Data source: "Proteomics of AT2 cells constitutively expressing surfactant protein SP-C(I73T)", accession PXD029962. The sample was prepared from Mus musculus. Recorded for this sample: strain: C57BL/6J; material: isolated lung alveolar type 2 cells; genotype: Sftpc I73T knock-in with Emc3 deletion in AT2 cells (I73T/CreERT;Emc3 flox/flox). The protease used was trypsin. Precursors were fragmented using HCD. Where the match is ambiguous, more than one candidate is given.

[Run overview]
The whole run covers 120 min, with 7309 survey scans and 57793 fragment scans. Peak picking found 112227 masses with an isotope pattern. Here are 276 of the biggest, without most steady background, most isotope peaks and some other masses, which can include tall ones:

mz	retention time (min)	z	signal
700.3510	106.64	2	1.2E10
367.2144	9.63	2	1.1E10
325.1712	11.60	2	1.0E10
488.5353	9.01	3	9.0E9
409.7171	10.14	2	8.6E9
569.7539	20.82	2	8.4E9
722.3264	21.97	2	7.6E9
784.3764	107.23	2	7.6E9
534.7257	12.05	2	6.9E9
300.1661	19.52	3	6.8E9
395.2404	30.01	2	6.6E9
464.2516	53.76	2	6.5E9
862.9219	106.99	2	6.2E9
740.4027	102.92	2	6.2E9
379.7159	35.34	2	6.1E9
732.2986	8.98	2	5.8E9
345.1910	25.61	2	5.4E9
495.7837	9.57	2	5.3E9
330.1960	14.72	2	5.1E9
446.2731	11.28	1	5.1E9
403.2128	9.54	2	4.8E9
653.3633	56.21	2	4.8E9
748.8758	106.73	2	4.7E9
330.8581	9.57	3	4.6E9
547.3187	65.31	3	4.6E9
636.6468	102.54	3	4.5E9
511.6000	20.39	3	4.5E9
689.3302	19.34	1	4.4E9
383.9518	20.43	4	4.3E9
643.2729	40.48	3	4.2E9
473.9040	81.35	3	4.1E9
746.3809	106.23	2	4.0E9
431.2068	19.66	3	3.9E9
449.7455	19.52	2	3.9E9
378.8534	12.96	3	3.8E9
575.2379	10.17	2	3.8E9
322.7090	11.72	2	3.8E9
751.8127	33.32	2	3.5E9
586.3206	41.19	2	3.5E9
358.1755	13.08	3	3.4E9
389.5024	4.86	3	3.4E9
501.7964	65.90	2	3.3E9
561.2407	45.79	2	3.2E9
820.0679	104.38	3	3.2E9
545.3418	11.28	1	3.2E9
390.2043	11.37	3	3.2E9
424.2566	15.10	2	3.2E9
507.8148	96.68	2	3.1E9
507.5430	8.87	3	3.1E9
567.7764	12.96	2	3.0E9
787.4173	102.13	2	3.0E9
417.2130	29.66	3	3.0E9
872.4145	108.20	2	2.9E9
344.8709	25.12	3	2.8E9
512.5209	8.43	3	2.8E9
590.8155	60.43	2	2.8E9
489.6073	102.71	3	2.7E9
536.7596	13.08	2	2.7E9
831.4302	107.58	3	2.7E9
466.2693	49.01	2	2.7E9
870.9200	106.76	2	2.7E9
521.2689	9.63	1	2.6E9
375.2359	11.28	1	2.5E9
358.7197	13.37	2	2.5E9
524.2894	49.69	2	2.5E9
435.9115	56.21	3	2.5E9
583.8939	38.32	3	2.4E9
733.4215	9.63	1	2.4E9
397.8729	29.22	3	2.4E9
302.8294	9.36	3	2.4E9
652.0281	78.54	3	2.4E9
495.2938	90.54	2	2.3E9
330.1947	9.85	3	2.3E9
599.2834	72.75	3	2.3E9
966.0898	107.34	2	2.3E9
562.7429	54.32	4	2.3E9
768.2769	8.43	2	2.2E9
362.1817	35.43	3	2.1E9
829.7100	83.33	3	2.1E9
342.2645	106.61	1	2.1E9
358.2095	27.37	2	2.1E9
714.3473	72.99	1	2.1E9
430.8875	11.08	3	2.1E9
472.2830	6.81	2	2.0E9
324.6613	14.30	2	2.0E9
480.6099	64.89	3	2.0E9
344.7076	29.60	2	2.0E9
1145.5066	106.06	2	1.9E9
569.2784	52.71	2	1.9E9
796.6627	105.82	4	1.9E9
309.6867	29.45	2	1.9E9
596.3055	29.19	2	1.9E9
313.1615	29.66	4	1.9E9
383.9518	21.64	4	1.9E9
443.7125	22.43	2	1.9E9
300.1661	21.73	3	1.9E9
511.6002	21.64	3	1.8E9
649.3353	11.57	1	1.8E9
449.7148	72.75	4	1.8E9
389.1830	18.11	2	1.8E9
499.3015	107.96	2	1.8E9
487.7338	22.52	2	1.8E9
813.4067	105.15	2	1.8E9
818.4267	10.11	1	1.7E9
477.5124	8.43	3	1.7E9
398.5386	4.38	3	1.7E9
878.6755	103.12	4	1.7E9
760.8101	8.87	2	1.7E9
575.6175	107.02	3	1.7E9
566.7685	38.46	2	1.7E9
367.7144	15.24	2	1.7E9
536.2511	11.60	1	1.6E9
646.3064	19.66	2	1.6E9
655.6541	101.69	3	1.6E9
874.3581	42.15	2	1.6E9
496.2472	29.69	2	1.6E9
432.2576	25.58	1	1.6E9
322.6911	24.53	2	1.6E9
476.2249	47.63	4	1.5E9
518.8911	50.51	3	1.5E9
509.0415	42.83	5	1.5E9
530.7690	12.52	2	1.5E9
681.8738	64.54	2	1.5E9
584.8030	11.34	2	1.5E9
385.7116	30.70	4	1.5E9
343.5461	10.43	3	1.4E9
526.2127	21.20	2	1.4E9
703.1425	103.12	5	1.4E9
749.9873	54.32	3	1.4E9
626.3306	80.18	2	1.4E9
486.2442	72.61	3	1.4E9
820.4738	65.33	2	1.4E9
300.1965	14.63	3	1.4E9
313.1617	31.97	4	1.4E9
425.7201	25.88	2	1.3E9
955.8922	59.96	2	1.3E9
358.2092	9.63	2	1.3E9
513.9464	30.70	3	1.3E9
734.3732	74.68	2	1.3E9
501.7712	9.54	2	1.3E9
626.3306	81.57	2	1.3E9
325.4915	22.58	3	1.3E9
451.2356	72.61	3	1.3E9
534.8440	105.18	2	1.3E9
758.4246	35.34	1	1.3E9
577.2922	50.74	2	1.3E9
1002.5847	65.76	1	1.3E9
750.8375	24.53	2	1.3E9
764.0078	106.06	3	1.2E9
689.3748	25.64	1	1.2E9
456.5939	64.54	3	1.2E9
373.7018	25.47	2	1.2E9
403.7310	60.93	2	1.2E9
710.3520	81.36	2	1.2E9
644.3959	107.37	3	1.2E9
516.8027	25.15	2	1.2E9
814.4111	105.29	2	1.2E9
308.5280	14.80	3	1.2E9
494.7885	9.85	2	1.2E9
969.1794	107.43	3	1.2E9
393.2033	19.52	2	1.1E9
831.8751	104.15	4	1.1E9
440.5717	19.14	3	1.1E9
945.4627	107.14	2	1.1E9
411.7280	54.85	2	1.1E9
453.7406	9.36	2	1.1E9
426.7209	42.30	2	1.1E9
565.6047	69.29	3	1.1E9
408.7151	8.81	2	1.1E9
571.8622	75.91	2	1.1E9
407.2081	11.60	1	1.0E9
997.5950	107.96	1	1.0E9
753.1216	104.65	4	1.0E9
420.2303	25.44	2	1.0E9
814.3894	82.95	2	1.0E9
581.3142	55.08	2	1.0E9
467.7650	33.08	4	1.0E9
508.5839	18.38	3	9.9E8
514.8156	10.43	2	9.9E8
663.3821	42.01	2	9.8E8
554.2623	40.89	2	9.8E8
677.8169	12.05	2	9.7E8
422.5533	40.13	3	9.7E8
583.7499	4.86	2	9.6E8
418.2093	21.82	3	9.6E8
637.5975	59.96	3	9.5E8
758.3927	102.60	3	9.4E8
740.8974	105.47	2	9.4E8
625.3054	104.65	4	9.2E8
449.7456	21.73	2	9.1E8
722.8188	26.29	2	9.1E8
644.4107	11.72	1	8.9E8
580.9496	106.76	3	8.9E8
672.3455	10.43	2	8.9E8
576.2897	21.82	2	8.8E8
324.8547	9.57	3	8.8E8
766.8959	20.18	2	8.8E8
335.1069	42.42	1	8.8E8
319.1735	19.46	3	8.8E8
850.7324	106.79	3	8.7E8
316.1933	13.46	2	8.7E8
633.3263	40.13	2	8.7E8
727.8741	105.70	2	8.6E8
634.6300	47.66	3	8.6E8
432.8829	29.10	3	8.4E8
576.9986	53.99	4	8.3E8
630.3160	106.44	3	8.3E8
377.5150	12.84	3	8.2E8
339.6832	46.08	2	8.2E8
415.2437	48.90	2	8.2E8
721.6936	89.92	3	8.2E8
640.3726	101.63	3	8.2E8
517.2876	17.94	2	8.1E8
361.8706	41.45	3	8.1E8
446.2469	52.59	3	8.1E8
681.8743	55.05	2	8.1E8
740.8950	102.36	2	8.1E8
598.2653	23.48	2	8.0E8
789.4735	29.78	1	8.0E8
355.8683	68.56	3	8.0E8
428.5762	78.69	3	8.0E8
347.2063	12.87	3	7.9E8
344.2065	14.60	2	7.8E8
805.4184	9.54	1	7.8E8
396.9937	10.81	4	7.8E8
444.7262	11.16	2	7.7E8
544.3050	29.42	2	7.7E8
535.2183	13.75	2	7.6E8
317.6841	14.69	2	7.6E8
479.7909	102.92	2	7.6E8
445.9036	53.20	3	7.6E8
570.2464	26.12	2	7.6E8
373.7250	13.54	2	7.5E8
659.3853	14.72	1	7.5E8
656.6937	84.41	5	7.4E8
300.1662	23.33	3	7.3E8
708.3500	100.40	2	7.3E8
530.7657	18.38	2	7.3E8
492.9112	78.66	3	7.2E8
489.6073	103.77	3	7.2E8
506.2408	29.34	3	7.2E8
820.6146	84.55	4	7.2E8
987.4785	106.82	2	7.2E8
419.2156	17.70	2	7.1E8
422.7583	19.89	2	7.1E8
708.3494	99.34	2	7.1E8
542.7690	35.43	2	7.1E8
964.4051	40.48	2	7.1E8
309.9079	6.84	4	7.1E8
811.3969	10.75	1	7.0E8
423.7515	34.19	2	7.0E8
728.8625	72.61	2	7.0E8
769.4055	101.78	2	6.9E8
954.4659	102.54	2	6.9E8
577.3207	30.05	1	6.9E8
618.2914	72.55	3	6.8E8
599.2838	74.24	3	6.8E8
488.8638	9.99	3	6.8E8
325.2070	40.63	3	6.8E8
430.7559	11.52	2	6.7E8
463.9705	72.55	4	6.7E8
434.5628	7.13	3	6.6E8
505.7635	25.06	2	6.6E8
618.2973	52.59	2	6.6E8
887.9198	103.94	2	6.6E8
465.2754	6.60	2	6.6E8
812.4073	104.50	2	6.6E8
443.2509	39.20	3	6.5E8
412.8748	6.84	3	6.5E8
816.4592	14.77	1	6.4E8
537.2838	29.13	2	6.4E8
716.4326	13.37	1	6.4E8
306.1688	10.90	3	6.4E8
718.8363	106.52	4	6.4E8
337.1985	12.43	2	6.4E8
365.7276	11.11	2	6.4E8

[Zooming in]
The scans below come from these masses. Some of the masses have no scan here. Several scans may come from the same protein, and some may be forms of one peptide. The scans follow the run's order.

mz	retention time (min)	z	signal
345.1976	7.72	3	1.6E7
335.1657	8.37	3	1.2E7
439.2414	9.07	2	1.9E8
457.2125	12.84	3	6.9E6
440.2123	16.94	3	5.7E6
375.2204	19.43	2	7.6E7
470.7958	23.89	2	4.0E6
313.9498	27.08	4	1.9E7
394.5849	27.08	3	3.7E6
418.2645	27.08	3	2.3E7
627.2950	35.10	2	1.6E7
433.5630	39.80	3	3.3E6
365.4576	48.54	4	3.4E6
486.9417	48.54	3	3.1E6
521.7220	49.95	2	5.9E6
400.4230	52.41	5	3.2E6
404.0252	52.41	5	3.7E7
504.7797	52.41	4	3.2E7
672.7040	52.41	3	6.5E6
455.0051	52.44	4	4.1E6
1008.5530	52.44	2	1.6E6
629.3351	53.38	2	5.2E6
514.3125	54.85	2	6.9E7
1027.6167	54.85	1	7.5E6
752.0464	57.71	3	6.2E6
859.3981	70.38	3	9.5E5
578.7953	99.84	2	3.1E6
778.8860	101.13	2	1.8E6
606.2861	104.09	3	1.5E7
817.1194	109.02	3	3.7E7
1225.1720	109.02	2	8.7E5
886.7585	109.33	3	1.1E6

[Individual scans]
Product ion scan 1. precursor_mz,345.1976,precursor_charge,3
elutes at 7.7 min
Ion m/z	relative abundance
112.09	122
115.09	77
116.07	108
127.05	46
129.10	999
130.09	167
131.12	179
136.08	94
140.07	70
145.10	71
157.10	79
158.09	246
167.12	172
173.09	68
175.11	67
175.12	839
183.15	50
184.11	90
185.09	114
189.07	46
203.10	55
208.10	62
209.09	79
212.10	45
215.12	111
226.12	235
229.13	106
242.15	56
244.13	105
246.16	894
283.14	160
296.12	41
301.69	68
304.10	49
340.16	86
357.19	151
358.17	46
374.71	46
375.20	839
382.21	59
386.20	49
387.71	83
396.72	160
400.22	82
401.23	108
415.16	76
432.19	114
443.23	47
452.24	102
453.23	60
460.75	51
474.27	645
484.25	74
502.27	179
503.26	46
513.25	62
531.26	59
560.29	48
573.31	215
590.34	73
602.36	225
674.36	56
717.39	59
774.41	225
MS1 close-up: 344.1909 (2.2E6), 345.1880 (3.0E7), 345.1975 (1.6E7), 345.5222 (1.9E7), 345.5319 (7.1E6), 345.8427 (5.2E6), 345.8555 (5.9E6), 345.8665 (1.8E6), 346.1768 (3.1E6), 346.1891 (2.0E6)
Annotated peaks: y(1) at 175.12; y(1)-NH3 at 158.09; y(5)-NH3 at 573.31; y(4)-NH3 at 502.27; y(7)++ at 396.72; immonium R-NH3 at 112.09; y(3)-NH3 at 401.23; y(8)-NH3++ at 452.24; y(5) at 590.34; y(6)-NH3 at 674.36; b(2) at 242.15; y(8)++ at 460.75
Leading candidate: LQTTATSRR 0.99
Likely interfering peptide: KMGDKVEAR [z=3] - y(2) at 246.16; y(3) at 375.20; b(4) at 432.19; y(4) at 474.27; b(5) at 560.29; y(5) at 602.36; y(6) at 717.39; y(7) at 774.41

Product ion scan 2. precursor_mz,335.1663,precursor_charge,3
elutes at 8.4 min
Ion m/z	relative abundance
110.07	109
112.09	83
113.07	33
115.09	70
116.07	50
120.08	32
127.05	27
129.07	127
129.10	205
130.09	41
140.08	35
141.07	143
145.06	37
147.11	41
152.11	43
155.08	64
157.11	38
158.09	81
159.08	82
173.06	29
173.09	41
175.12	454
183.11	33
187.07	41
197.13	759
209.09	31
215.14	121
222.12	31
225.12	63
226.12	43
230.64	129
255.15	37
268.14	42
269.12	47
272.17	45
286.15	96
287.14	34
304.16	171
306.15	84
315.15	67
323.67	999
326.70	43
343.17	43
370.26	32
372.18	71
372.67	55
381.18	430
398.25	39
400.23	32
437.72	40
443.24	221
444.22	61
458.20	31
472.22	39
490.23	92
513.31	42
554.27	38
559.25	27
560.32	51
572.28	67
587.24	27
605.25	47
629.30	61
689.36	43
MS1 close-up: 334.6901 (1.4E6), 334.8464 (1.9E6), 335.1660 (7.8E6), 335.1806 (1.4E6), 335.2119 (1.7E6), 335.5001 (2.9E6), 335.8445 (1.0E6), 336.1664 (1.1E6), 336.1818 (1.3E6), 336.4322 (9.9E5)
Annotated peaks: y(5)++ at 323.67; y(1) at 175.12; y(6)++ at 381.18; y(3)-NH3 at 443.24; y(2) at 304.16; y(3)++ at 230.64; a(2) at 215.14; y(2)-H2O at 286.15; immonium R-NH3 at 112.09; internal GE-CO at 159.08; y(1)-NH3 at 158.09; y(6)-H2O++ at 372.18; y(5)-NH3++ at 315.15; y(4)-NH3 at 572.28; b(2)-H2O at 225.12; y(5)-NH3 at 629.30; y(6)-NH3++ at 372.67; internal GER at 343.17; internal GE at 187.07; y(7)++ at 437.72; internal GERE at 472.22; y(1)-H2O at 157.11; internal DG-CO at 145.06; y(2)-NH3 at 287.14; y(3)-NH3++ at 222.12; internal DGER at 458.20; internal DG at 173.06
Leading candidate: ELDGERER 0.99

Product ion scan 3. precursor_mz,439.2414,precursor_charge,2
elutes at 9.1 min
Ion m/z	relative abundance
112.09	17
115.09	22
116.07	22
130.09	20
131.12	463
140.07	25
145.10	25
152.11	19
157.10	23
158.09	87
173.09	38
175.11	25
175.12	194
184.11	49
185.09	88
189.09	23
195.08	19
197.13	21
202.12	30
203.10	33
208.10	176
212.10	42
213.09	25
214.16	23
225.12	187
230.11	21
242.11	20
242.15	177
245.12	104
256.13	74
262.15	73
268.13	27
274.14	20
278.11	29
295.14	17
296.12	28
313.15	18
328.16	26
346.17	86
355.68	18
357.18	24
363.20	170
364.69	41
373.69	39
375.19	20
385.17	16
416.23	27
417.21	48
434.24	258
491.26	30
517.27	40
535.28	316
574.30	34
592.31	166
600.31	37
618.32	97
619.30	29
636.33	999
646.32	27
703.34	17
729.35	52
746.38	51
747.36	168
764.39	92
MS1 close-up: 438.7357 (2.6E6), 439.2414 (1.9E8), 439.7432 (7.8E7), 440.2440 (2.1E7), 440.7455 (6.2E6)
Against scan 1, the neutral mass is about 156.10 Da lighter. The peaks in common include scan 1's b(2) and y(1). Moved by the same mass: scan 1's y(5) to 434.24 (y(4) here).
Annotated peaks: y(6) at 636.33; y(5) at 535.28; y(4) at 434.24; y(1) at 175.12; b(2)-NH3 at 225.12; b(2) at 242.15; y(3) at 363.20; y(7)-NH3 at 747.36; y(2)-NH3 at 245.12; y(6)-H2O at 618.32; y(7) at 764.39; internal TT-H2O at 185.09; y(1)-NH3 at 158.09; y(3)-NH3 at 346.17; internal TTA-H2O at 256.13; y(2) at 262.15; y(7)-H2O at 746.38; y(4)-NH3 at 417.21; internal QT-H2O at 212.10; y(5)-H2O at 517.27; y(7)-H2O++ at 373.69; internal TA at 173.09; internal TT at 203.10; internal QT-CO at 202.12; y(6)-NH3 at 619.30; y(4)-H2O at 416.23; internal TT-CO at 175.11; internal TA-CO at 145.10; internal TS at 189.09; a(2) at 214.16; internal QT at 230.11; internal TTA at 274.14; internal TTAT at 375.19; immonium R-NH3 at 112.09
Leading candidate: LQTTATSR 0.99

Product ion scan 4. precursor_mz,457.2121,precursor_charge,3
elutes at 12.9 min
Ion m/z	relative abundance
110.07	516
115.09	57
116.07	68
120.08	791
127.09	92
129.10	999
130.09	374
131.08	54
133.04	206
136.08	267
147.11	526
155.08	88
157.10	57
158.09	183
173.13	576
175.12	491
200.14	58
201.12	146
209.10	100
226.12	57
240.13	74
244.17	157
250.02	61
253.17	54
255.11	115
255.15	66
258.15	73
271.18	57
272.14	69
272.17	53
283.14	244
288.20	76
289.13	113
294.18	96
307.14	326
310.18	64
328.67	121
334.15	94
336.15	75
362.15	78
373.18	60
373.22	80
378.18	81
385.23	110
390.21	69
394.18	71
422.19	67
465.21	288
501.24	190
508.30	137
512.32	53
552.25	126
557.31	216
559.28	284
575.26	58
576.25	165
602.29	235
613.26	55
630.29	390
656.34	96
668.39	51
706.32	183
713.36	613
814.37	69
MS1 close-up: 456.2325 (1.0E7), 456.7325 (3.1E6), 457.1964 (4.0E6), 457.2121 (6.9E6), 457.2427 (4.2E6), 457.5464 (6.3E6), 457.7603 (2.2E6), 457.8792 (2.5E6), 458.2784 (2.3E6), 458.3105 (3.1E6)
Annotated peaks: y(1)-H2O at 129.10; immonium F at 120.08; y(1) at 147.11; b(5) at 630.29; y(1)-NH3 at 130.09; y(2) at 307.14; y(4) at 465.21; a(5) at 602.29; immonium C(cam) at 133.04; b(4) at 501.24; y(5)-NH3 at 576.25; b(2)-NH3 at 255.11; y(2)-H2O at 289.13; y(3) at 378.18; b(2) at 272.14; b(3) at 373.18; y(5)-H2O at 575.26; b(5)-NH3 at 613.26
Leading candidate: DRTQEFQSAC[+57.0215]K 0.99

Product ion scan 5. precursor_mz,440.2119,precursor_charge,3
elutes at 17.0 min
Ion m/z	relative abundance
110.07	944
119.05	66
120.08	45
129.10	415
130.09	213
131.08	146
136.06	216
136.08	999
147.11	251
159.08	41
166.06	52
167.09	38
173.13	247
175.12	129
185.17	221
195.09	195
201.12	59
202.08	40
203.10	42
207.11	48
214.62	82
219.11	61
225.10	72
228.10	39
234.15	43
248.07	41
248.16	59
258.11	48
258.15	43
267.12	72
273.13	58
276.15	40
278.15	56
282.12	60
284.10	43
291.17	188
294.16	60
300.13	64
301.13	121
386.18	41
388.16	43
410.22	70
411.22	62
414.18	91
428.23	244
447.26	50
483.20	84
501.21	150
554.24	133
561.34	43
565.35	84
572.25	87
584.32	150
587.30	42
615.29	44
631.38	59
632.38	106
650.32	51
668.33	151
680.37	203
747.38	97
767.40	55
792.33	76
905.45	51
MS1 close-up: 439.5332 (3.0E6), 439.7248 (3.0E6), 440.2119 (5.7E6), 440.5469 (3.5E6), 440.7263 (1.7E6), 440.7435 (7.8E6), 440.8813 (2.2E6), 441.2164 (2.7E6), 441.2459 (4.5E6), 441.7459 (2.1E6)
Annotated peaks: immonium Y at 136.08; immonium H at 110.07; y(1)-H2O at 129.10; y(1) at 147.11; y(4) at 428.23; y(1)-NH3 at 130.09; internal HG at 195.09; y(3) at 291.17; b(4) at 501.21; y(6) at 584.32; internal SA-CO at 131.08; b(5)-H2O at 554.24; internal YH at 301.13; y(7) at 747.38; b(3) at 414.18; b(5) at 572.25; b(4)-H2O at 483.20; y(4)++ at 214.62; b(7) at 792.33; internal HS at 225.10; y(4)-H2O at 410.22; internal HGS at 282.12; internal GVH at 294.16; internal YH-CO at 273.13; y(9) at 905.45; internal YHS at 388.16; y(2) at 234.15; internal SA at 159.08; a(3) at 386.18; internal HG-CO at 167.09
Leading candidate: [+42.0106]-AYHSAYGVHGSK 0.99

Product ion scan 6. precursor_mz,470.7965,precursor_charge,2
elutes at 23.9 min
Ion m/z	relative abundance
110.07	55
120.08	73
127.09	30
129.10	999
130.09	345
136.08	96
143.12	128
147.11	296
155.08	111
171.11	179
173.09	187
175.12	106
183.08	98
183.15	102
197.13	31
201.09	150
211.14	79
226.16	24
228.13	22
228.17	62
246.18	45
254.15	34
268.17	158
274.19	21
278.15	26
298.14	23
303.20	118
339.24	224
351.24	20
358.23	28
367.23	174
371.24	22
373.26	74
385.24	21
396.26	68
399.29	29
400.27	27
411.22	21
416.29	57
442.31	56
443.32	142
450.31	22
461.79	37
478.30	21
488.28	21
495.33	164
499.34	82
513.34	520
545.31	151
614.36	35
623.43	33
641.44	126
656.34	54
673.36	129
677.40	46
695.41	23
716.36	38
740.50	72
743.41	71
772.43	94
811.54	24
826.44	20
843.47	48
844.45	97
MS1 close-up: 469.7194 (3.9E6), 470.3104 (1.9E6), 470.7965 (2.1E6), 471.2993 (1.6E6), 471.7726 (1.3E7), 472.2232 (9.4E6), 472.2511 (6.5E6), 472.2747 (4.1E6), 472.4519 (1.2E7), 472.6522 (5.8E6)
Annotated peaks: y(1)-H2O at 129.10; y(5) at 513.34; y(1)-NH3 at 130.09; y(1) at 147.11; internal KPL at 339.24; a(2) at 173.09; internal PLGV at 367.23; internal PLG at 268.17; b(2) at 201.09; y(6) at 641.44; y(3) at 303.20; b(2)-H2O at 183.08; y(7) at 740.50; internal AVKP at 396.26; y(2)-H2O at 228.17; y(4) at 416.29; b(7)-H2O at 677.40; y(2) at 246.18; precursor-H2O++ at 461.79; b(5)-H2O++ at 254.15; y(8) at 811.54; b(7) at 695.41; b(4)-NH3 at 411.22
Leading candidate: EAVKPLGVK 0.99

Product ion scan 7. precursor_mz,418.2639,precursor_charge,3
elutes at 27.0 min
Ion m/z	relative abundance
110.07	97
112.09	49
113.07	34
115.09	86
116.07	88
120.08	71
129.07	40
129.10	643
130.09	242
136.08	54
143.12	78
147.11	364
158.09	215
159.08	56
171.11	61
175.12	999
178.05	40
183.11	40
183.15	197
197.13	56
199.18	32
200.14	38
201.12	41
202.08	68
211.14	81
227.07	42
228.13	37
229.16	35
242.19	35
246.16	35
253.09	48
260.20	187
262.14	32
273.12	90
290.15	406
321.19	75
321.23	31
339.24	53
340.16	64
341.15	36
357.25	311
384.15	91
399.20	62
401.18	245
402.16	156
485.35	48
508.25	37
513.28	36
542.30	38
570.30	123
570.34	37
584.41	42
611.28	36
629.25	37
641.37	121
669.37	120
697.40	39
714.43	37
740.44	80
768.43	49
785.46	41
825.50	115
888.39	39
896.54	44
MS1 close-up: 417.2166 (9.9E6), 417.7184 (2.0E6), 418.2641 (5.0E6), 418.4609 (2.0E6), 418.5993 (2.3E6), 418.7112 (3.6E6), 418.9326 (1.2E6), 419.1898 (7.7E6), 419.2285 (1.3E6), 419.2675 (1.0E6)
Annotated peaks: y(1)-H2O at 129.10; y(1) at 147.11; y(3) at 357.25; y(1)-NH3 at 130.09; y(2) at 260.20; b(6) at 570.30; a(7) at 641.37; b(7) at 669.37; a(8) at 740.44; y(3)-H2O at 339.24; b(8) at 768.43; immonium R-NH3 at 112.09; y(4) at 485.35; b(9) at 896.54; y(5) at 584.41; b(2) at 129.07; a(6) at 542.30; b(5) at 513.28; y(2)-H2O at 242.19
Leading candidate: AGIRDGVVKPLK 0.99

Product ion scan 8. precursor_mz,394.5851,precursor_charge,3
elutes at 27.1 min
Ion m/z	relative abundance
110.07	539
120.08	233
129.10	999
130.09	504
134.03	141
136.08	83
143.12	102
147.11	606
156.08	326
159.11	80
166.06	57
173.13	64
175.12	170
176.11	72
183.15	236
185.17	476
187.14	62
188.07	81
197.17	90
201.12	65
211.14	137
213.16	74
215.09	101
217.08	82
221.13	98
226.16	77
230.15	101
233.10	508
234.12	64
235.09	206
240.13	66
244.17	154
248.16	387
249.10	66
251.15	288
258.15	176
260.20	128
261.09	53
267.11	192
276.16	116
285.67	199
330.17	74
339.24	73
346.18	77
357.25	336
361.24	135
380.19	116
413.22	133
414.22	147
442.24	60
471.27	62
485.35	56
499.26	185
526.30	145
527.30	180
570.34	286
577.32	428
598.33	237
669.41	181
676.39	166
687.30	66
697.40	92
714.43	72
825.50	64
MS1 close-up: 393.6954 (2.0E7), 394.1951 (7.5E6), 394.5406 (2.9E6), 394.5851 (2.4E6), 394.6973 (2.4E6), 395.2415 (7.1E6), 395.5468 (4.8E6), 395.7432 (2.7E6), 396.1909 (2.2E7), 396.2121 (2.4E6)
Compared with scan 7, the neutral mass is about 71.04 Da lighter. The two peak together, so the shorter may have broken off the longer in the ion source. Shared peaks include that scan's y(1), y(2), y(3) and y(4). Moved by the same mass: scan 7's b(5) to 442.24 (b(4) here), b(6) to 499.26 (b(5) here), b(7) to 598.33 (b(6) here), b(8) to 697.40 (b(7) here), b(9) to 825.50 (b(8) here).
Annotated peaks: y(1)-H2O at 129.10; y(1) at 147.11; y(1)-NH3 at 130.09; y(3) at 357.25; a(6) at 570.34; b(6) at 598.33; b(5) at 499.26; a(7) at 669.41; y(2) at 260.20; a(2) at 143.12; b(7) at 697.40; y(3)-H2O at 339.24; b(8) at 825.50; a(5) at 471.27; b(4) at 442.24; y(4) at 485.35
Leading candidate: GIRDGVVKPLK 0.99

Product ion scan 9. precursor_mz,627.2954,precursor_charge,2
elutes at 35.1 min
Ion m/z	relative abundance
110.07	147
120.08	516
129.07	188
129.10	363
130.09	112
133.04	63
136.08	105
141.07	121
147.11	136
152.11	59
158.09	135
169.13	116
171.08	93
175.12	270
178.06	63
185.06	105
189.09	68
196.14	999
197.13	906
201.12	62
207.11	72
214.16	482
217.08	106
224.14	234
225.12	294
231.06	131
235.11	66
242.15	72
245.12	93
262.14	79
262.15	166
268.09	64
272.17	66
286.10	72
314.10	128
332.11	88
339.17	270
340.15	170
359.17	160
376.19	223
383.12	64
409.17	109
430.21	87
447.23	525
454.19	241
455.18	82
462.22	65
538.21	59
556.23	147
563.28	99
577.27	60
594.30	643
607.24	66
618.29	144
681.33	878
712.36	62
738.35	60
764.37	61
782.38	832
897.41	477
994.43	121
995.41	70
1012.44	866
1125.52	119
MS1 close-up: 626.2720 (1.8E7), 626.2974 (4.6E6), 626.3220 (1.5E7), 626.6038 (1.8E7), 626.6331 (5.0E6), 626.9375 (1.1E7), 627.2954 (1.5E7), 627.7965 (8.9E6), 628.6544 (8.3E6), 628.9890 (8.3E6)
Annotated peaks: y(6) at 681.33; y(9) at 1012.44; y(7) at 782.38; y(5) at 594.30; y(4) at 447.23; immonium F at 120.08; a(2) at 214.16; y(8) at 897.41; b(2)-NH3 at 225.12; y(1) at 175.12; b(3)-H2O at 339.17; b(4)-H2O at 454.19; b(2)-H2O at 224.14; y(3) at 376.19; b(3)-NH3 at 340.15; y(2) at 262.15; y(3)-NH3 at 359.17; b(5)-NH3 at 556.23; precursor-H2O++ at 618.29; y(1)-NH3 at 158.09; internal DD at 231.06; internal DDT-H2O at 314.10; y(9)-H2O at 994.43; y(10) at 1125.52; internal DT at 217.08; y(2)-NH3 at 245.12; internal TS-H2O at 171.08; internal DDT at 332.11; y(4)-NH3 at 430.21; b(4)-NH3 at 455.18; internal SF-CO at 207.11; b(2) at 242.15; y(9)-NH3 at 995.41; internal TS at 189.09; internal SF at 235.11; y(7)-H2O at 764.37; y(5)-NH3 at 577.27
Leading candidate: QLDDTSFANSR 0.99

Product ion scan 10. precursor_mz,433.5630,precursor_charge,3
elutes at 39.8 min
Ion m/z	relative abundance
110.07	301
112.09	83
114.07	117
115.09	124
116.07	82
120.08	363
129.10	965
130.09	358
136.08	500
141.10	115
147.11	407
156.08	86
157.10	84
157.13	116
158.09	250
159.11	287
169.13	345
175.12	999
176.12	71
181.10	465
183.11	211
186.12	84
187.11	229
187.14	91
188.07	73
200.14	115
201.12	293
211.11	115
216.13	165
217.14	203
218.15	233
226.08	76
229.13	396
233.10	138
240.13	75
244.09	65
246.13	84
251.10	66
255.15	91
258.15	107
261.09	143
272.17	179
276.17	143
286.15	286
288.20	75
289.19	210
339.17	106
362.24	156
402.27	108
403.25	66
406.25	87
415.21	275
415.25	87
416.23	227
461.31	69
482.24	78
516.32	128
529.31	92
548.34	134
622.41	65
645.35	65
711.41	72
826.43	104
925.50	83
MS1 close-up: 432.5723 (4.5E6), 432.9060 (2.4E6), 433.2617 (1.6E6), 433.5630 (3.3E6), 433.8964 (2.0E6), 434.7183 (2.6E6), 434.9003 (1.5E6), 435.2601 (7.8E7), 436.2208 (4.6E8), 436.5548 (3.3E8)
Annotated peaks: y(1)-H2O at 129.10; immonium Y at 136.08; y(1) at 147.11; y(1)-NH3 at 130.09; a(2) at 217.14; y(3) at 362.24; y(5) at 548.34; y(7) at 826.43; y(8) at 925.50; y(6) at 711.41; y(4) at 461.31
Leading candidate: IMEVDYSVSKK 0.99

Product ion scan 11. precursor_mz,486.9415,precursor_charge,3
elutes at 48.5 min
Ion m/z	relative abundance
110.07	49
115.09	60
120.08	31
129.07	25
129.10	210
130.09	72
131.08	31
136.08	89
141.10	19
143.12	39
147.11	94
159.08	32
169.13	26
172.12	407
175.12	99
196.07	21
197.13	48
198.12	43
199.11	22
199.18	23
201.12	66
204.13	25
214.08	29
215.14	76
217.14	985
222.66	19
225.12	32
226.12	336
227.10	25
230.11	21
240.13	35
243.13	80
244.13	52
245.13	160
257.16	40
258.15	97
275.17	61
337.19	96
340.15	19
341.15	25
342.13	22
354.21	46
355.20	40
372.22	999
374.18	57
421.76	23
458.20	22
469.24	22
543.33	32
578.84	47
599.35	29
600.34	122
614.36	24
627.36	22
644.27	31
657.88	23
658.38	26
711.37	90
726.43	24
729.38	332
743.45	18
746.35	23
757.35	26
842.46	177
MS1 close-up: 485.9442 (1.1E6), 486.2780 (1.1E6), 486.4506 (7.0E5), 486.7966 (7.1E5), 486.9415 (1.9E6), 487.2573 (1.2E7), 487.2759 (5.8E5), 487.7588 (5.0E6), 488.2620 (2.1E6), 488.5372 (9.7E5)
Annotated peaks: y(1) at 175.12; y(10)++ at 578.84; y(9)++ at 543.33; b(3)-H2O at 214.08; y(12)++ isotope at 658.38; y(11)++ at 614.36; y(6)-NH3 at 726.43; y(12)++ at 657.88; y(7)++ at 421.76; y(5)-NH3 at 627.36; internal SAA at 230.11; y(3)++ at 222.66; y(6) at 743.45
Leading candidate: GSSAADKVVAEIRR 0.99

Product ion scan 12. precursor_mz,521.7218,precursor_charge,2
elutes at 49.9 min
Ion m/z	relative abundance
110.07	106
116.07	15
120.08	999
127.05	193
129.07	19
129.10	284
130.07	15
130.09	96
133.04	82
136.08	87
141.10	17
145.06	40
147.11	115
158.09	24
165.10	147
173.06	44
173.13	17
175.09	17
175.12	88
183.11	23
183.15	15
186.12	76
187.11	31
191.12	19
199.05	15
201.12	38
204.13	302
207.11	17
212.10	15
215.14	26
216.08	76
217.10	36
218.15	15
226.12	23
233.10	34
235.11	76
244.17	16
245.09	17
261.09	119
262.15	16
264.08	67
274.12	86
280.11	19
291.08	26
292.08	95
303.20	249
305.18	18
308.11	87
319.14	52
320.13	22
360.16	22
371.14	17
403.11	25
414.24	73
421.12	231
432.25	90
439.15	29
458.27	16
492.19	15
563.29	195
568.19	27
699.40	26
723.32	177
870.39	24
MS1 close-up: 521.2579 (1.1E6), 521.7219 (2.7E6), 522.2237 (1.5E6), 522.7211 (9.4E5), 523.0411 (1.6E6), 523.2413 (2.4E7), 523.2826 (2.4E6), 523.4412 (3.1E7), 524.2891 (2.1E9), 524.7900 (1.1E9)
Annotated peaks: immonium F at 120.08; y(2) at 204.13; y(1)-H2O at 129.10; y(3) at 303.20; internal C[+57.0215]ME at 421.12; y(5) at 563.29; y(6) at 723.32; internal ME at 261.09; y(1) at 147.11; y(1)-NH3 at 130.09; internal C[+57.0215]M at 292.08; y(4) at 432.25; internal FC[+57.0215] at 308.11; immonium C(cam) at 133.04; y(2)-H2O at 186.12; y(4)-H2O at 414.24; internal C[+57.0215]M-CO at 264.08; b(2) at 173.06; a(2) at 145.06; internal ME-CO at 233.10; y(2)-NH3 at 187.11; internal FC[+57.0215]M at 439.15; internal FC[+57.0215]ME at 568.19; internal C[+57.0215]ME-H2O at 403.11; y(7) at 870.39; b(3) at 320.13; internal MEV at 360.16; internal FC[+57.0215]-CO at 280.11
Leading candidate: GDFC[+57.0215]MEVGK 0.99

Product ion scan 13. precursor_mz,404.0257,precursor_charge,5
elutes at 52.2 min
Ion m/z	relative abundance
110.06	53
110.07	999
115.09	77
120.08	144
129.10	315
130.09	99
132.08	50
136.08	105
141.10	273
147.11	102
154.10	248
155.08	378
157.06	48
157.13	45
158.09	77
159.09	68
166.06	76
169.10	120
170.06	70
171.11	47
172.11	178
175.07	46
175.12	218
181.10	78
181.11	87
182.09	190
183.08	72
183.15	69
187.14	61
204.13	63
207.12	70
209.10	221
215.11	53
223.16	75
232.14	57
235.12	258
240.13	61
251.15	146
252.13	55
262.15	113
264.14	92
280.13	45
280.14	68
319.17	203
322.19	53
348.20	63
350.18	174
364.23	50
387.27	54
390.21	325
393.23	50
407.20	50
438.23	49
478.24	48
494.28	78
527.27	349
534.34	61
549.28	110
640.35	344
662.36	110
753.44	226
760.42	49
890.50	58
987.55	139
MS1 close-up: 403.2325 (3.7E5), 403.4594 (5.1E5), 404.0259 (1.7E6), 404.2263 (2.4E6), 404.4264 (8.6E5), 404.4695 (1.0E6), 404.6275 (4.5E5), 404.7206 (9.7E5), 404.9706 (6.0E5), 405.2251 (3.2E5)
Annotated peaks: immonium H at 110.07; y(5) at 527.27; y(6) at 640.35; y(4) at 390.21; internal AP-CO at 141.10; internal PH at 235.12; y(7) at 753.44; internal AH at 209.10; y(1) at 175.12; y(3) at 319.17; b(2)-H2O at 182.09; a(2) at 172.11; b(4)-H2O at 350.18; internal HL at 251.15; y(9) at 987.55; internal AP at 169.10; internal PTAHAA at 549.28; y(5)++ at 264.14; internal AH-CO at 181.11; y(9)++ at 494.28; y(1)-NH3 at 158.09; internal HL-CO at 223.16; b(2)-NH3 at 183.08; internal PH-CO at 207.12; internal AHA at 280.14; internal LPH at 348.20; internal APA at 240.13; y(8) at 890.50; y(2) at 232.14; internal LHA at 322.19; y(2)-NH3 at 215.11; internal HAAL at 393.23; internal HLL at 364.23; internal PTAH at 407.20; internal PAPTA at 438.23; internal PTAHA at 478.24; b(3)-NH3 at 280.13
Leading candidate: QAPAPTAHAALPHLLHASGR 0.90

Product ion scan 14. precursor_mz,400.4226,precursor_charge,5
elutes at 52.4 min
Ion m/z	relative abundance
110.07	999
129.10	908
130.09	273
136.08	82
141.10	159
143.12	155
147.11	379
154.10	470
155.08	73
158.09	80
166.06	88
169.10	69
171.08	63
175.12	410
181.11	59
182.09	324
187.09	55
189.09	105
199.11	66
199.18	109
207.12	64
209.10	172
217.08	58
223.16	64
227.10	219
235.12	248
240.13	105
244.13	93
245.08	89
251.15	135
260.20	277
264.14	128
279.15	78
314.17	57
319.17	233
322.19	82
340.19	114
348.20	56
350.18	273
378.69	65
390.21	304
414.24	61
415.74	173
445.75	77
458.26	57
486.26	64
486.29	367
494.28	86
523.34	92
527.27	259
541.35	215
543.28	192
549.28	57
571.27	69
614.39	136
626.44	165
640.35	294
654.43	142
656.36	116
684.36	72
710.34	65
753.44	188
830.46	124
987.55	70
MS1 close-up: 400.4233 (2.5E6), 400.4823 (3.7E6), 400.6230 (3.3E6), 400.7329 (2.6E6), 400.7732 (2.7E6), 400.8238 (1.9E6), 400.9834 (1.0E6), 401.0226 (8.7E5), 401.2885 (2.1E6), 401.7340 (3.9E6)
Annotated peaks: immonium H at 110.07; y(1) at 175.12; b(2)-H2O at 182.09; y(4) at 390.21; y(6) at 640.35; b(4)-H2O at 350.18; y(5) at 527.27; y(3) at 319.17; y(7) at 753.44; y(5)++ at 264.14; internal APA at 240.13; y(9)++ at 494.28; internal LHA at 322.19; y(1)-NH3 at 158.09; b(3)-H2O at 279.15; y(8)++ at 445.75; y(9) at 987.55; b(8)++ at 378.69; internal LPH at 348.20
Leading candidate: QAPAPT[-18.0106]AHAALPHLLHASGR 0.35; or something else 0.65

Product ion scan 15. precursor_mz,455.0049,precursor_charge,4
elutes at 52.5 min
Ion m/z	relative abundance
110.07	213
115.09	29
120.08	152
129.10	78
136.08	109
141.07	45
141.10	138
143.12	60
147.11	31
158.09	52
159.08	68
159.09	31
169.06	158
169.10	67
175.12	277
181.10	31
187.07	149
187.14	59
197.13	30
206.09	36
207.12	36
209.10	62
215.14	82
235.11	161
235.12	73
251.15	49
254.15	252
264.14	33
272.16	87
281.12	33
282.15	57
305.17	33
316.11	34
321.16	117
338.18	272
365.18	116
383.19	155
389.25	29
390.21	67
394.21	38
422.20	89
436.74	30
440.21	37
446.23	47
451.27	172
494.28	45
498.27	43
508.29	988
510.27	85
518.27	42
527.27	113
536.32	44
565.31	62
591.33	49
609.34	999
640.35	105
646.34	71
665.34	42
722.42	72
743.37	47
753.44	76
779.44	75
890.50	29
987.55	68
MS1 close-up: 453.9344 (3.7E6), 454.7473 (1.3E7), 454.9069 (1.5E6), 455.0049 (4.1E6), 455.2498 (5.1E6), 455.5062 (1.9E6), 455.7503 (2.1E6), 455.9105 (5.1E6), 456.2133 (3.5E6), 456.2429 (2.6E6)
Relative to scan 13, this peptide measures about 199.10 Da lighter. The two peak together, so the shorter may have broken off the longer in the ion source. Recurring here: scan 13's y(4), y(5), y(5)++, y(6), y(7), y(8), y(9) and y(9)++.
Annotated peaks: y(1) at 175.12; immonium H at 110.07; a(2) at 141.10; y(5) at 527.27; y(6) at 640.35; y(7) at 753.44; y(9) at 987.55; b(2) at 169.10; y(4) at 390.21; y(1)-NH3 at 158.09; y(9)++ at 494.28; y(5)++ at 264.14; y(8) at 890.50
Leading candidate: PAPTAHAALPHLLHASGR 0.99

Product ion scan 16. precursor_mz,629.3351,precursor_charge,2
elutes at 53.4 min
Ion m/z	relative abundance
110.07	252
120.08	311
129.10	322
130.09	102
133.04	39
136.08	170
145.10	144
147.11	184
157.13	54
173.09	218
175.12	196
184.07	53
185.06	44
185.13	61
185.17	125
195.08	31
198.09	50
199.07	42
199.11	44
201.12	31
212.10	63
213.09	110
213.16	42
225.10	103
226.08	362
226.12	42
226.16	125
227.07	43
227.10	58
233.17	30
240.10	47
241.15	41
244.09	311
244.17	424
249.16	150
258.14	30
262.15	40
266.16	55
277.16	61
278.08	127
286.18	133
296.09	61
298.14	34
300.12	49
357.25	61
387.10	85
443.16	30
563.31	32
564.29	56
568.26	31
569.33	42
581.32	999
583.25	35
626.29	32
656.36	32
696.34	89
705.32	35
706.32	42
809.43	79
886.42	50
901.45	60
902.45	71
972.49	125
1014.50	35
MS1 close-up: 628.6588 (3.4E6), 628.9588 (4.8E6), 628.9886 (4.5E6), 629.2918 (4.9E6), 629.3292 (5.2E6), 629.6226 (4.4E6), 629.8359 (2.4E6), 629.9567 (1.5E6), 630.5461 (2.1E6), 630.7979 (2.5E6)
Annotated peaks: y(5) at 581.32; immonium H at 110.07; b(2) at 173.09; y(1) at 175.12; immonium Y at 136.08; a(2) at 145.10; b(3) at 286.18; y(8) at 972.49; y(6) at 696.34; y(7) at 809.43; y(5)-NH3 at 564.29; y(5)-H2O at 563.31
Leading candidate: TAIYIDPATHR 0.99

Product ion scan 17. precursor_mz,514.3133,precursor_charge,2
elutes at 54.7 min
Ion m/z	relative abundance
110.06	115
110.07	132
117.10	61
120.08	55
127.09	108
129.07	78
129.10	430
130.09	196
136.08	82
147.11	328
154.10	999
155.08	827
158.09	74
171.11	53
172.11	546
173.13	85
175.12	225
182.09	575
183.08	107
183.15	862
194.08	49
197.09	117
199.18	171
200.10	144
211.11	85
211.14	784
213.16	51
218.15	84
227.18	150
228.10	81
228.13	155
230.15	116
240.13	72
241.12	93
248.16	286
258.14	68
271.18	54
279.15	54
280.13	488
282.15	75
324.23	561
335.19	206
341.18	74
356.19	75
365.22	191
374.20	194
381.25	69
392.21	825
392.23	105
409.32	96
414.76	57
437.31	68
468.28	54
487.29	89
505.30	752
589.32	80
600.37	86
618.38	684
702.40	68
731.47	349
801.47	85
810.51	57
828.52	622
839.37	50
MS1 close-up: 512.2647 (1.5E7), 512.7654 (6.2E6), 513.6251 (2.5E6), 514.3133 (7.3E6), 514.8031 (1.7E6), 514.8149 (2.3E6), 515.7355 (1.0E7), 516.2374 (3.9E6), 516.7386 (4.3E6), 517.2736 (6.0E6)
Annotated peaks: internal PL-CO at 183.15; y(4) at 392.21; internal PL at 211.14; y(5) at 505.30; y(6) at 618.38; y(8) at 828.52; b(2)-H2O at 182.09; internal PLL at 324.23; a(2) at 172.11; b(3)-NH3 at 280.13; y(1)-H2O at 129.10; y(7) at 731.47; y(1) at 147.11; y(2) at 248.16; y(3) at 335.19; y(1)-NH3 at 130.09; y(4)-H2O at 374.20; internal LL-CO at 199.18; internal LL at 227.18; b(2) at 200.10; y(2)-H2O at 230.15; b(2)-NH3 at 183.08; b(4)-H2O at 392.23; y(5)-H2O at 487.29; y(6)-H2O at 600.37; internal IGS-H2O at 240.13; internal IGS at 258.14; internal PLLI at 437.31; y(8)++ at 414.76; y(8)-H2O at 810.51; b(3)-H2O at 279.15; internal IG at 171.11
Leading candidate: QAPLLIGSTK 0.99

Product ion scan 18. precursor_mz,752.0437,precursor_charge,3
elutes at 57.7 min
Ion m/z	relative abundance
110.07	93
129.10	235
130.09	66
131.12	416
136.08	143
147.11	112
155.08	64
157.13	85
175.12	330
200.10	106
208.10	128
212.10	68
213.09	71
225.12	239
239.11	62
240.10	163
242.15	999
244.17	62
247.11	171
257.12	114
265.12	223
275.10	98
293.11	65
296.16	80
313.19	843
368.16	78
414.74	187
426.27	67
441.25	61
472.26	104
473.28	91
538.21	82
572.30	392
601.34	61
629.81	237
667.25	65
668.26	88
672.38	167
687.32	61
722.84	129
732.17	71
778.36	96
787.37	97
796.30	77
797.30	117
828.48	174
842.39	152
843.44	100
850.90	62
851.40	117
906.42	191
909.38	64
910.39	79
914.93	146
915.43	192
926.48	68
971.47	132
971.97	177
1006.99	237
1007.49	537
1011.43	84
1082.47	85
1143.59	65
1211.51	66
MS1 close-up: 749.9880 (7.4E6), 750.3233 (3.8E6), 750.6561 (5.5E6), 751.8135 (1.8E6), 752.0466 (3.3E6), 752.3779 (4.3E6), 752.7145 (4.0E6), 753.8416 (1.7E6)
Annotated peaks: b(2) at 242.15; b(3) at 313.19; y(18)++ isotope at 1007.49; y(10)++ at 572.30; y(1) at 175.12; b(2)-NH3 at 225.12; y(11)++ at 629.81; y(18)++ at 1006.99; y(16)++ isotope at 915.43; y(16)-NH3++ at 906.42; y(7)++ at 414.74; y(17)++ isotope at 971.97; y(7) at 828.48; y(6) at 672.38; y(15)-NH3++ at 842.39; y(16)++ at 914.93; y(17)++ at 971.47; y(13)++ at 722.84; y(15)++ isotope at 851.40; internal QQ at 257.12; internal QA at 200.10; y(8)++ at 472.26; y(14)-NH3++ at 778.36; y(4) at 473.28; b(3)-NH3 at 296.16; y(8)-NH3 at 926.48; b(4) at 426.27; y(10) at 1143.59; y(15)++ at 850.90; internal QALQ at 441.25; y(12)++ at 687.32; y(5) at 601.34
Leading candidate: IQALQQQADDAEDRAQGLQR 0.99

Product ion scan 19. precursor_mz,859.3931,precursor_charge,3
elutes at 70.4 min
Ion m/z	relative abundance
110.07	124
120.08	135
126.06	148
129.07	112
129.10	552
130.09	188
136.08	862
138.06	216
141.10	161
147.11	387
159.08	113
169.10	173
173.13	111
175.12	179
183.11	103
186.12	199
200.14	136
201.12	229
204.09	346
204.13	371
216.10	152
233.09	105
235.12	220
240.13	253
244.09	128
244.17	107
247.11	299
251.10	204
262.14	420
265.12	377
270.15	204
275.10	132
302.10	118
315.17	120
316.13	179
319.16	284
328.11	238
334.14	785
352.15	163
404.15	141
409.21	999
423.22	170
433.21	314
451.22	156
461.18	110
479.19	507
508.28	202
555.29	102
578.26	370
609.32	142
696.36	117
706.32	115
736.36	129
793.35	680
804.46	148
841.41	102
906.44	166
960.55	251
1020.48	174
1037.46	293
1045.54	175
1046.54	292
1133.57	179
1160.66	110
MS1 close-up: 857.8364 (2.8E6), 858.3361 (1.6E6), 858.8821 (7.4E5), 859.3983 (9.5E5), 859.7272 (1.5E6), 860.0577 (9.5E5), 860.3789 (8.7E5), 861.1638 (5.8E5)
Annotated peaks: immonium Y at 136.08; y(7) at 793.35; y(1)-H2O at 129.10; y(4) at 479.19; y(1) at 147.11; y(2) at 204.13; y(5) at 578.26; b(10) at 1037.46; y(3) at 319.16; b(2)-NH3 at 240.13; y(2)-H2O at 186.12; y(1)-NH3 at 130.09; y(9) at 1020.48; y(8) at 906.44; internal TGG at 216.10; b(7) at 736.36; internal GAD at 244.09; internal NLS at 315.17; internal GED at 302.10; y(6) at 706.32; b(1) at 129.07; y(4)-H2O at 461.18; b(6)-H2O at 555.29
Leading candidate: [+57.0215]-AKTGGTYGEDLGADYNLSQVC[+57.0215]DGK 0.25; or AK[+57.0215]TGGTYGEDLGADYNLSQVC[+57.0215]DGK 0.25; or something else 0.50

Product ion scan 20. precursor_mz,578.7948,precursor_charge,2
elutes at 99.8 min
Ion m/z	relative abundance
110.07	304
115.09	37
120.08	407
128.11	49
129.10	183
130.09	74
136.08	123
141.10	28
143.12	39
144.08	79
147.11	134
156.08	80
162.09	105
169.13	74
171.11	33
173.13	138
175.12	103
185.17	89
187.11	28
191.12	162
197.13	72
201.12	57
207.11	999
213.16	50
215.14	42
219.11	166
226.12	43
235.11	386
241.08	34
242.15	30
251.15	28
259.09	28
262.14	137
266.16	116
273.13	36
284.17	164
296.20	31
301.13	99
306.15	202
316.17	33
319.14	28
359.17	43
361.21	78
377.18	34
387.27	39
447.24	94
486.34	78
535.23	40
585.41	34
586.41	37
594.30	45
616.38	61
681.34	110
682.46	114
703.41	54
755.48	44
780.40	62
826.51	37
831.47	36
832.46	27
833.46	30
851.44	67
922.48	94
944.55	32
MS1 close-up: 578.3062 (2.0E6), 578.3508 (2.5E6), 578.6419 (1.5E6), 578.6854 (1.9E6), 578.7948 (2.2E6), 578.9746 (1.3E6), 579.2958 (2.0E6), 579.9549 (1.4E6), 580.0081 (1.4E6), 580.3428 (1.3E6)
Annotated peaks: a(2) at 207.11; immonium F at 120.08; b(2) at 235.11; immonium H at 110.07; b(3) at 306.15; y(1)-H2O at 129.10; internal FA at 219.11; y(2) at 284.17; internal FA-CO at 191.12; y(1) at 147.11; immonium Y at 136.08; y(2)-H2O at 266.16; y(5) at 681.34; internal YH at 301.13; y(8) at 922.48; y(3) at 447.24; y(1)-NH3 at 130.09; y(7) at 851.44; y(6) at 780.40; y(4) at 594.30; b(4)-H2O at 359.17; internal SFYH at 535.23; internal AV-CO at 143.12; internal YH-CO at 273.13; b(4) at 377.18; internal AV at 171.11; internal AAV at 242.15; internal VS at 187.11
Leading candidate: SFAAVSFYHK 0.99

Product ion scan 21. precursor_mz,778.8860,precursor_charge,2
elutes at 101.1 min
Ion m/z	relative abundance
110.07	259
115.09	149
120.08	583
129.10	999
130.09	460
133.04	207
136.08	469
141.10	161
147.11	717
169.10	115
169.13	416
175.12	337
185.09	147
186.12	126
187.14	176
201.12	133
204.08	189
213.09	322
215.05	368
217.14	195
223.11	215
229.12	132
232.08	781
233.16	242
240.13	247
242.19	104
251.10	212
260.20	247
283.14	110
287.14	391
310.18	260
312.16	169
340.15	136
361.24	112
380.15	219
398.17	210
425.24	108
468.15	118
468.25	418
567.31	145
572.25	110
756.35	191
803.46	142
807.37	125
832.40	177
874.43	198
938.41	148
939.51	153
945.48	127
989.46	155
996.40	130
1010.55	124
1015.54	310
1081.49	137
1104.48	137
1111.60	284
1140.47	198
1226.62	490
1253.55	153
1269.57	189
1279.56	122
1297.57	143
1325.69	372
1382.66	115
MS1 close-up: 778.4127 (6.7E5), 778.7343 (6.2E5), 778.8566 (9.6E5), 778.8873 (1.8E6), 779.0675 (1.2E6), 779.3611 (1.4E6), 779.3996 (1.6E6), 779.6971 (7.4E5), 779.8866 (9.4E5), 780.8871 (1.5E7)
Annotated peaks: y(1)-H2O at 129.10; b(2) at 232.08; y(1) at 147.11; y(11) at 1226.62; y(1)-NH3 at 130.09; y(12) at 1325.69; y(10) at 1111.60; y(2) at 260.20; immonium C(cam) at 133.04; a(12) at 1269.57; a(2) at 204.08; y(8) at 939.51; b(12) at 1297.57; b(9) at 996.40; y(9) at 1010.55; b(12)-H2O at 1279.56; y(3) at 361.24; y(2)-H2O at 242.19
Leading candidate: AC[+57.0215]VDTALENLSTLK and a sodium ion in place of a proton (+21.982 Da), position not fixed by the fragments 0.90

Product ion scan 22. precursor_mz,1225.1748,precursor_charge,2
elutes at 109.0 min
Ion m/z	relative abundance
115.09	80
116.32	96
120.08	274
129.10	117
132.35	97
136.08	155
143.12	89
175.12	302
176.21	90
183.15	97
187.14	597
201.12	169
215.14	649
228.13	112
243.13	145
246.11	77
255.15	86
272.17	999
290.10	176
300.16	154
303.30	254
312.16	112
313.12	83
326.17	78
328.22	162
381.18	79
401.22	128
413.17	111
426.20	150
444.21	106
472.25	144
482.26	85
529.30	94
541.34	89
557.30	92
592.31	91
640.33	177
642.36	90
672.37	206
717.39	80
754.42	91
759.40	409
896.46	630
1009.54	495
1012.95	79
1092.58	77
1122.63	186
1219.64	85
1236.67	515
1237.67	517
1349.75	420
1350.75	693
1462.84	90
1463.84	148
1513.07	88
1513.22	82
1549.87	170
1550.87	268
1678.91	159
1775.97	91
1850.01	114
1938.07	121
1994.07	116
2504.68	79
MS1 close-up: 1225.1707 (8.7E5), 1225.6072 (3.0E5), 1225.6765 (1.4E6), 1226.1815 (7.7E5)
Annotated peaks: y(2) at 272.17; y(12) isotope at 1350.75; b(2) at 215.14; y(8) at 896.46; a(2) at 187.14; y(11) isotope at 1237.67; y(11) at 1236.67; y(9) at 1009.54; y(12) at 1349.75; y(7) at 759.40; y(1) at 175.12; y(14) isotope at 1550.87; y(6) at 672.37; y(10) at 1122.63; b(7)-H2O at 640.33; y(14) at 1549.87; internal SI at 201.12; b(3) at 328.22; y(15) at 1678.91; internal LEG at 300.16; y(13) isotope at 1463.84; internal LE at 243.13; y(4) at 472.25; y(3) at 401.22; internal IN at 228.13; y(13) at 1462.84; y(2)-NH3 at 255.15; y(11)-NH3 at 1219.64
Leading candidate: TLLEGSGLESIINIIHSSLAEPR 0.99

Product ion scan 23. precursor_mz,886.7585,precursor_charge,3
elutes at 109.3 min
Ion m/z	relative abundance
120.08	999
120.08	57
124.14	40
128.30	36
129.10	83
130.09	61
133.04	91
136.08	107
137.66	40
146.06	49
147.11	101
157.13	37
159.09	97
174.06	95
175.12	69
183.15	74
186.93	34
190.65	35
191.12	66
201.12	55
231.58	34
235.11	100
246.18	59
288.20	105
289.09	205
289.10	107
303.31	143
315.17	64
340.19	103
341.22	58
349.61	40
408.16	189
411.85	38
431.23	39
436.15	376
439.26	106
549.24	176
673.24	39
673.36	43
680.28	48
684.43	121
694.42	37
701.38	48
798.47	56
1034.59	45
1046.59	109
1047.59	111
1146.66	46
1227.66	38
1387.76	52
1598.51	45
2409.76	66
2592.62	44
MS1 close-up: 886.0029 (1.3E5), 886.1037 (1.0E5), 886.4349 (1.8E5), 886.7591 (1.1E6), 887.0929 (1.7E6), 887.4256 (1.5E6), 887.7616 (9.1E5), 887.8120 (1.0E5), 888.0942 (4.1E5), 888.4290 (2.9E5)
Annotated peaks: immonium F at 120.08; b(3) at 436.15; b(2) at 289.09; a(3) at 408.16; b(4) at 549.24; y(6) at 684.43; y(9) isotope at 1047.59; y(9) at 1046.59; internal AC[+57.0215]G at 289.10; internal PLEV at 439.26; internal PLE at 340.19; y(1) at 147.11; b(1) at 174.06; immonium C(cam) at 133.04; y(1)-H2O at 129.10; internal SGVA at 315.17; y(1)-NH3 at 130.09; y(2) at 246.18; y(7) at 798.47; a(1) at 146.06; b(5) at 680.28
Leading candidate: [+42.0106]-MDFLMSGVAAC[+57.0215]GAC[+57.0215]VFTNPLEVVK 0.90

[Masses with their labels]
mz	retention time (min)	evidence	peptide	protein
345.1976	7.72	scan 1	LQTTATSRR	Fasn
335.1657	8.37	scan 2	ELDGERER	Tpm4
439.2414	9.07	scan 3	LQTTATSR	Fasn
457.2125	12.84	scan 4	DRTQEFQSAC[+57.0215]K	Stx5
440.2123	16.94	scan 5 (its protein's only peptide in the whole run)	[+42.0106]-AYHSAYGVHGSK	Yif1a (rests on one peptide)
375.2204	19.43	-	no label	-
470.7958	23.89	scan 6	EAVKPLGVK	Fasn
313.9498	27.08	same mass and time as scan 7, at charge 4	AGIRDGVVKPLK	Fasn
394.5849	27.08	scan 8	GIRDGVVKPLK	Fasn
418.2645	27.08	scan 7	AGIRDGVVKPLK	Fasn
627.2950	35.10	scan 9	QLDDTSFANSR	Fasn
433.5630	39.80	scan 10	IMEVDYSVSKK	Igf2bp2
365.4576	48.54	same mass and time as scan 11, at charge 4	GSSAADKVVAEIRR	Hsd17b4
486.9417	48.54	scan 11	GSSAADKVVAEIRR	Hsd17b4
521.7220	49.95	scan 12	GDFC[+57.0215]MEVGK	Nme3
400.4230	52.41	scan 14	QAPAPT[-18.0106]AHAALPHLLHASGR (only a guess)	Fasn, if the peptide is right
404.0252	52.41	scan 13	QAPAPTAHAALPHLLHASGR	Fasn
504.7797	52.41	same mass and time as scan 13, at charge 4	QAPAPTAHAALPHLLHASGR	Fasn
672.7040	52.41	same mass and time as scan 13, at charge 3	QAPAPTAHAALPHLLHASGR	Fasn
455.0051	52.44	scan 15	PAPTAHAALPHLLHASGR	Fasn
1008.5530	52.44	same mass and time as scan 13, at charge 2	QAPAPTAHAALPHLLHASGR	Fasn
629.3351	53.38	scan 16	TAIYIDPATHR	Fasn
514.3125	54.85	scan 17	QAPLLIGSTK	Fasn
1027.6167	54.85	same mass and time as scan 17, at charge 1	QAPLLIGSTK	Fasn
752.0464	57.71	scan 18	IQALQQQADDAEDRAQGLQR	Tpm4
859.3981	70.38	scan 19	[+57.0215]-AKTGGTYGEDLGADYNLSQVC[+57.0215]DGK (only a guess)	Fasn, if the peptide is right
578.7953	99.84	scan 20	SFAAVSFYHK	Fasn
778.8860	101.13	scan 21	AC[+57.0215]VDTALENLSTLK and a sodium ion in place of a proton (+21.982 Da), position not fixed by the fragments	Fasn
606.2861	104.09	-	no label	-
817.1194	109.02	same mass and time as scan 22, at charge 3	TLLEGSGLESIINIIHSSLAEPR	Fasn
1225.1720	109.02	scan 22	TLLEGSGLESIINIIHSSLAEPR	Fasn
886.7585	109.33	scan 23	[+42.0106]-MDFLMSGVAAC[+57.0215]GAC[+57.0215]VFTNPLEVVK	Slc25a35

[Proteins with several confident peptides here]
- Scans 1, 3, 6, 7, 8, 9, 13, 15, 16, 17, 20, 21 and 22: 13 peptides of Fatty acid synthase (Fasn, P19096). These scans cover residues 317-326, 410-429, 525-533, 1054-1064, 1098-1106, 1221-1234, 1707-1717, 1809-1820, 2410-2419 and 2476-2498 of its 2504 residues. Scans 14 and 19 may belong here too.
- Scans 2 and 18: 2 peptides of Tropomyosin alpha-4 chain (Tpm4, Q6IRU2). These scans cover residues 14-41 of its 248 residues.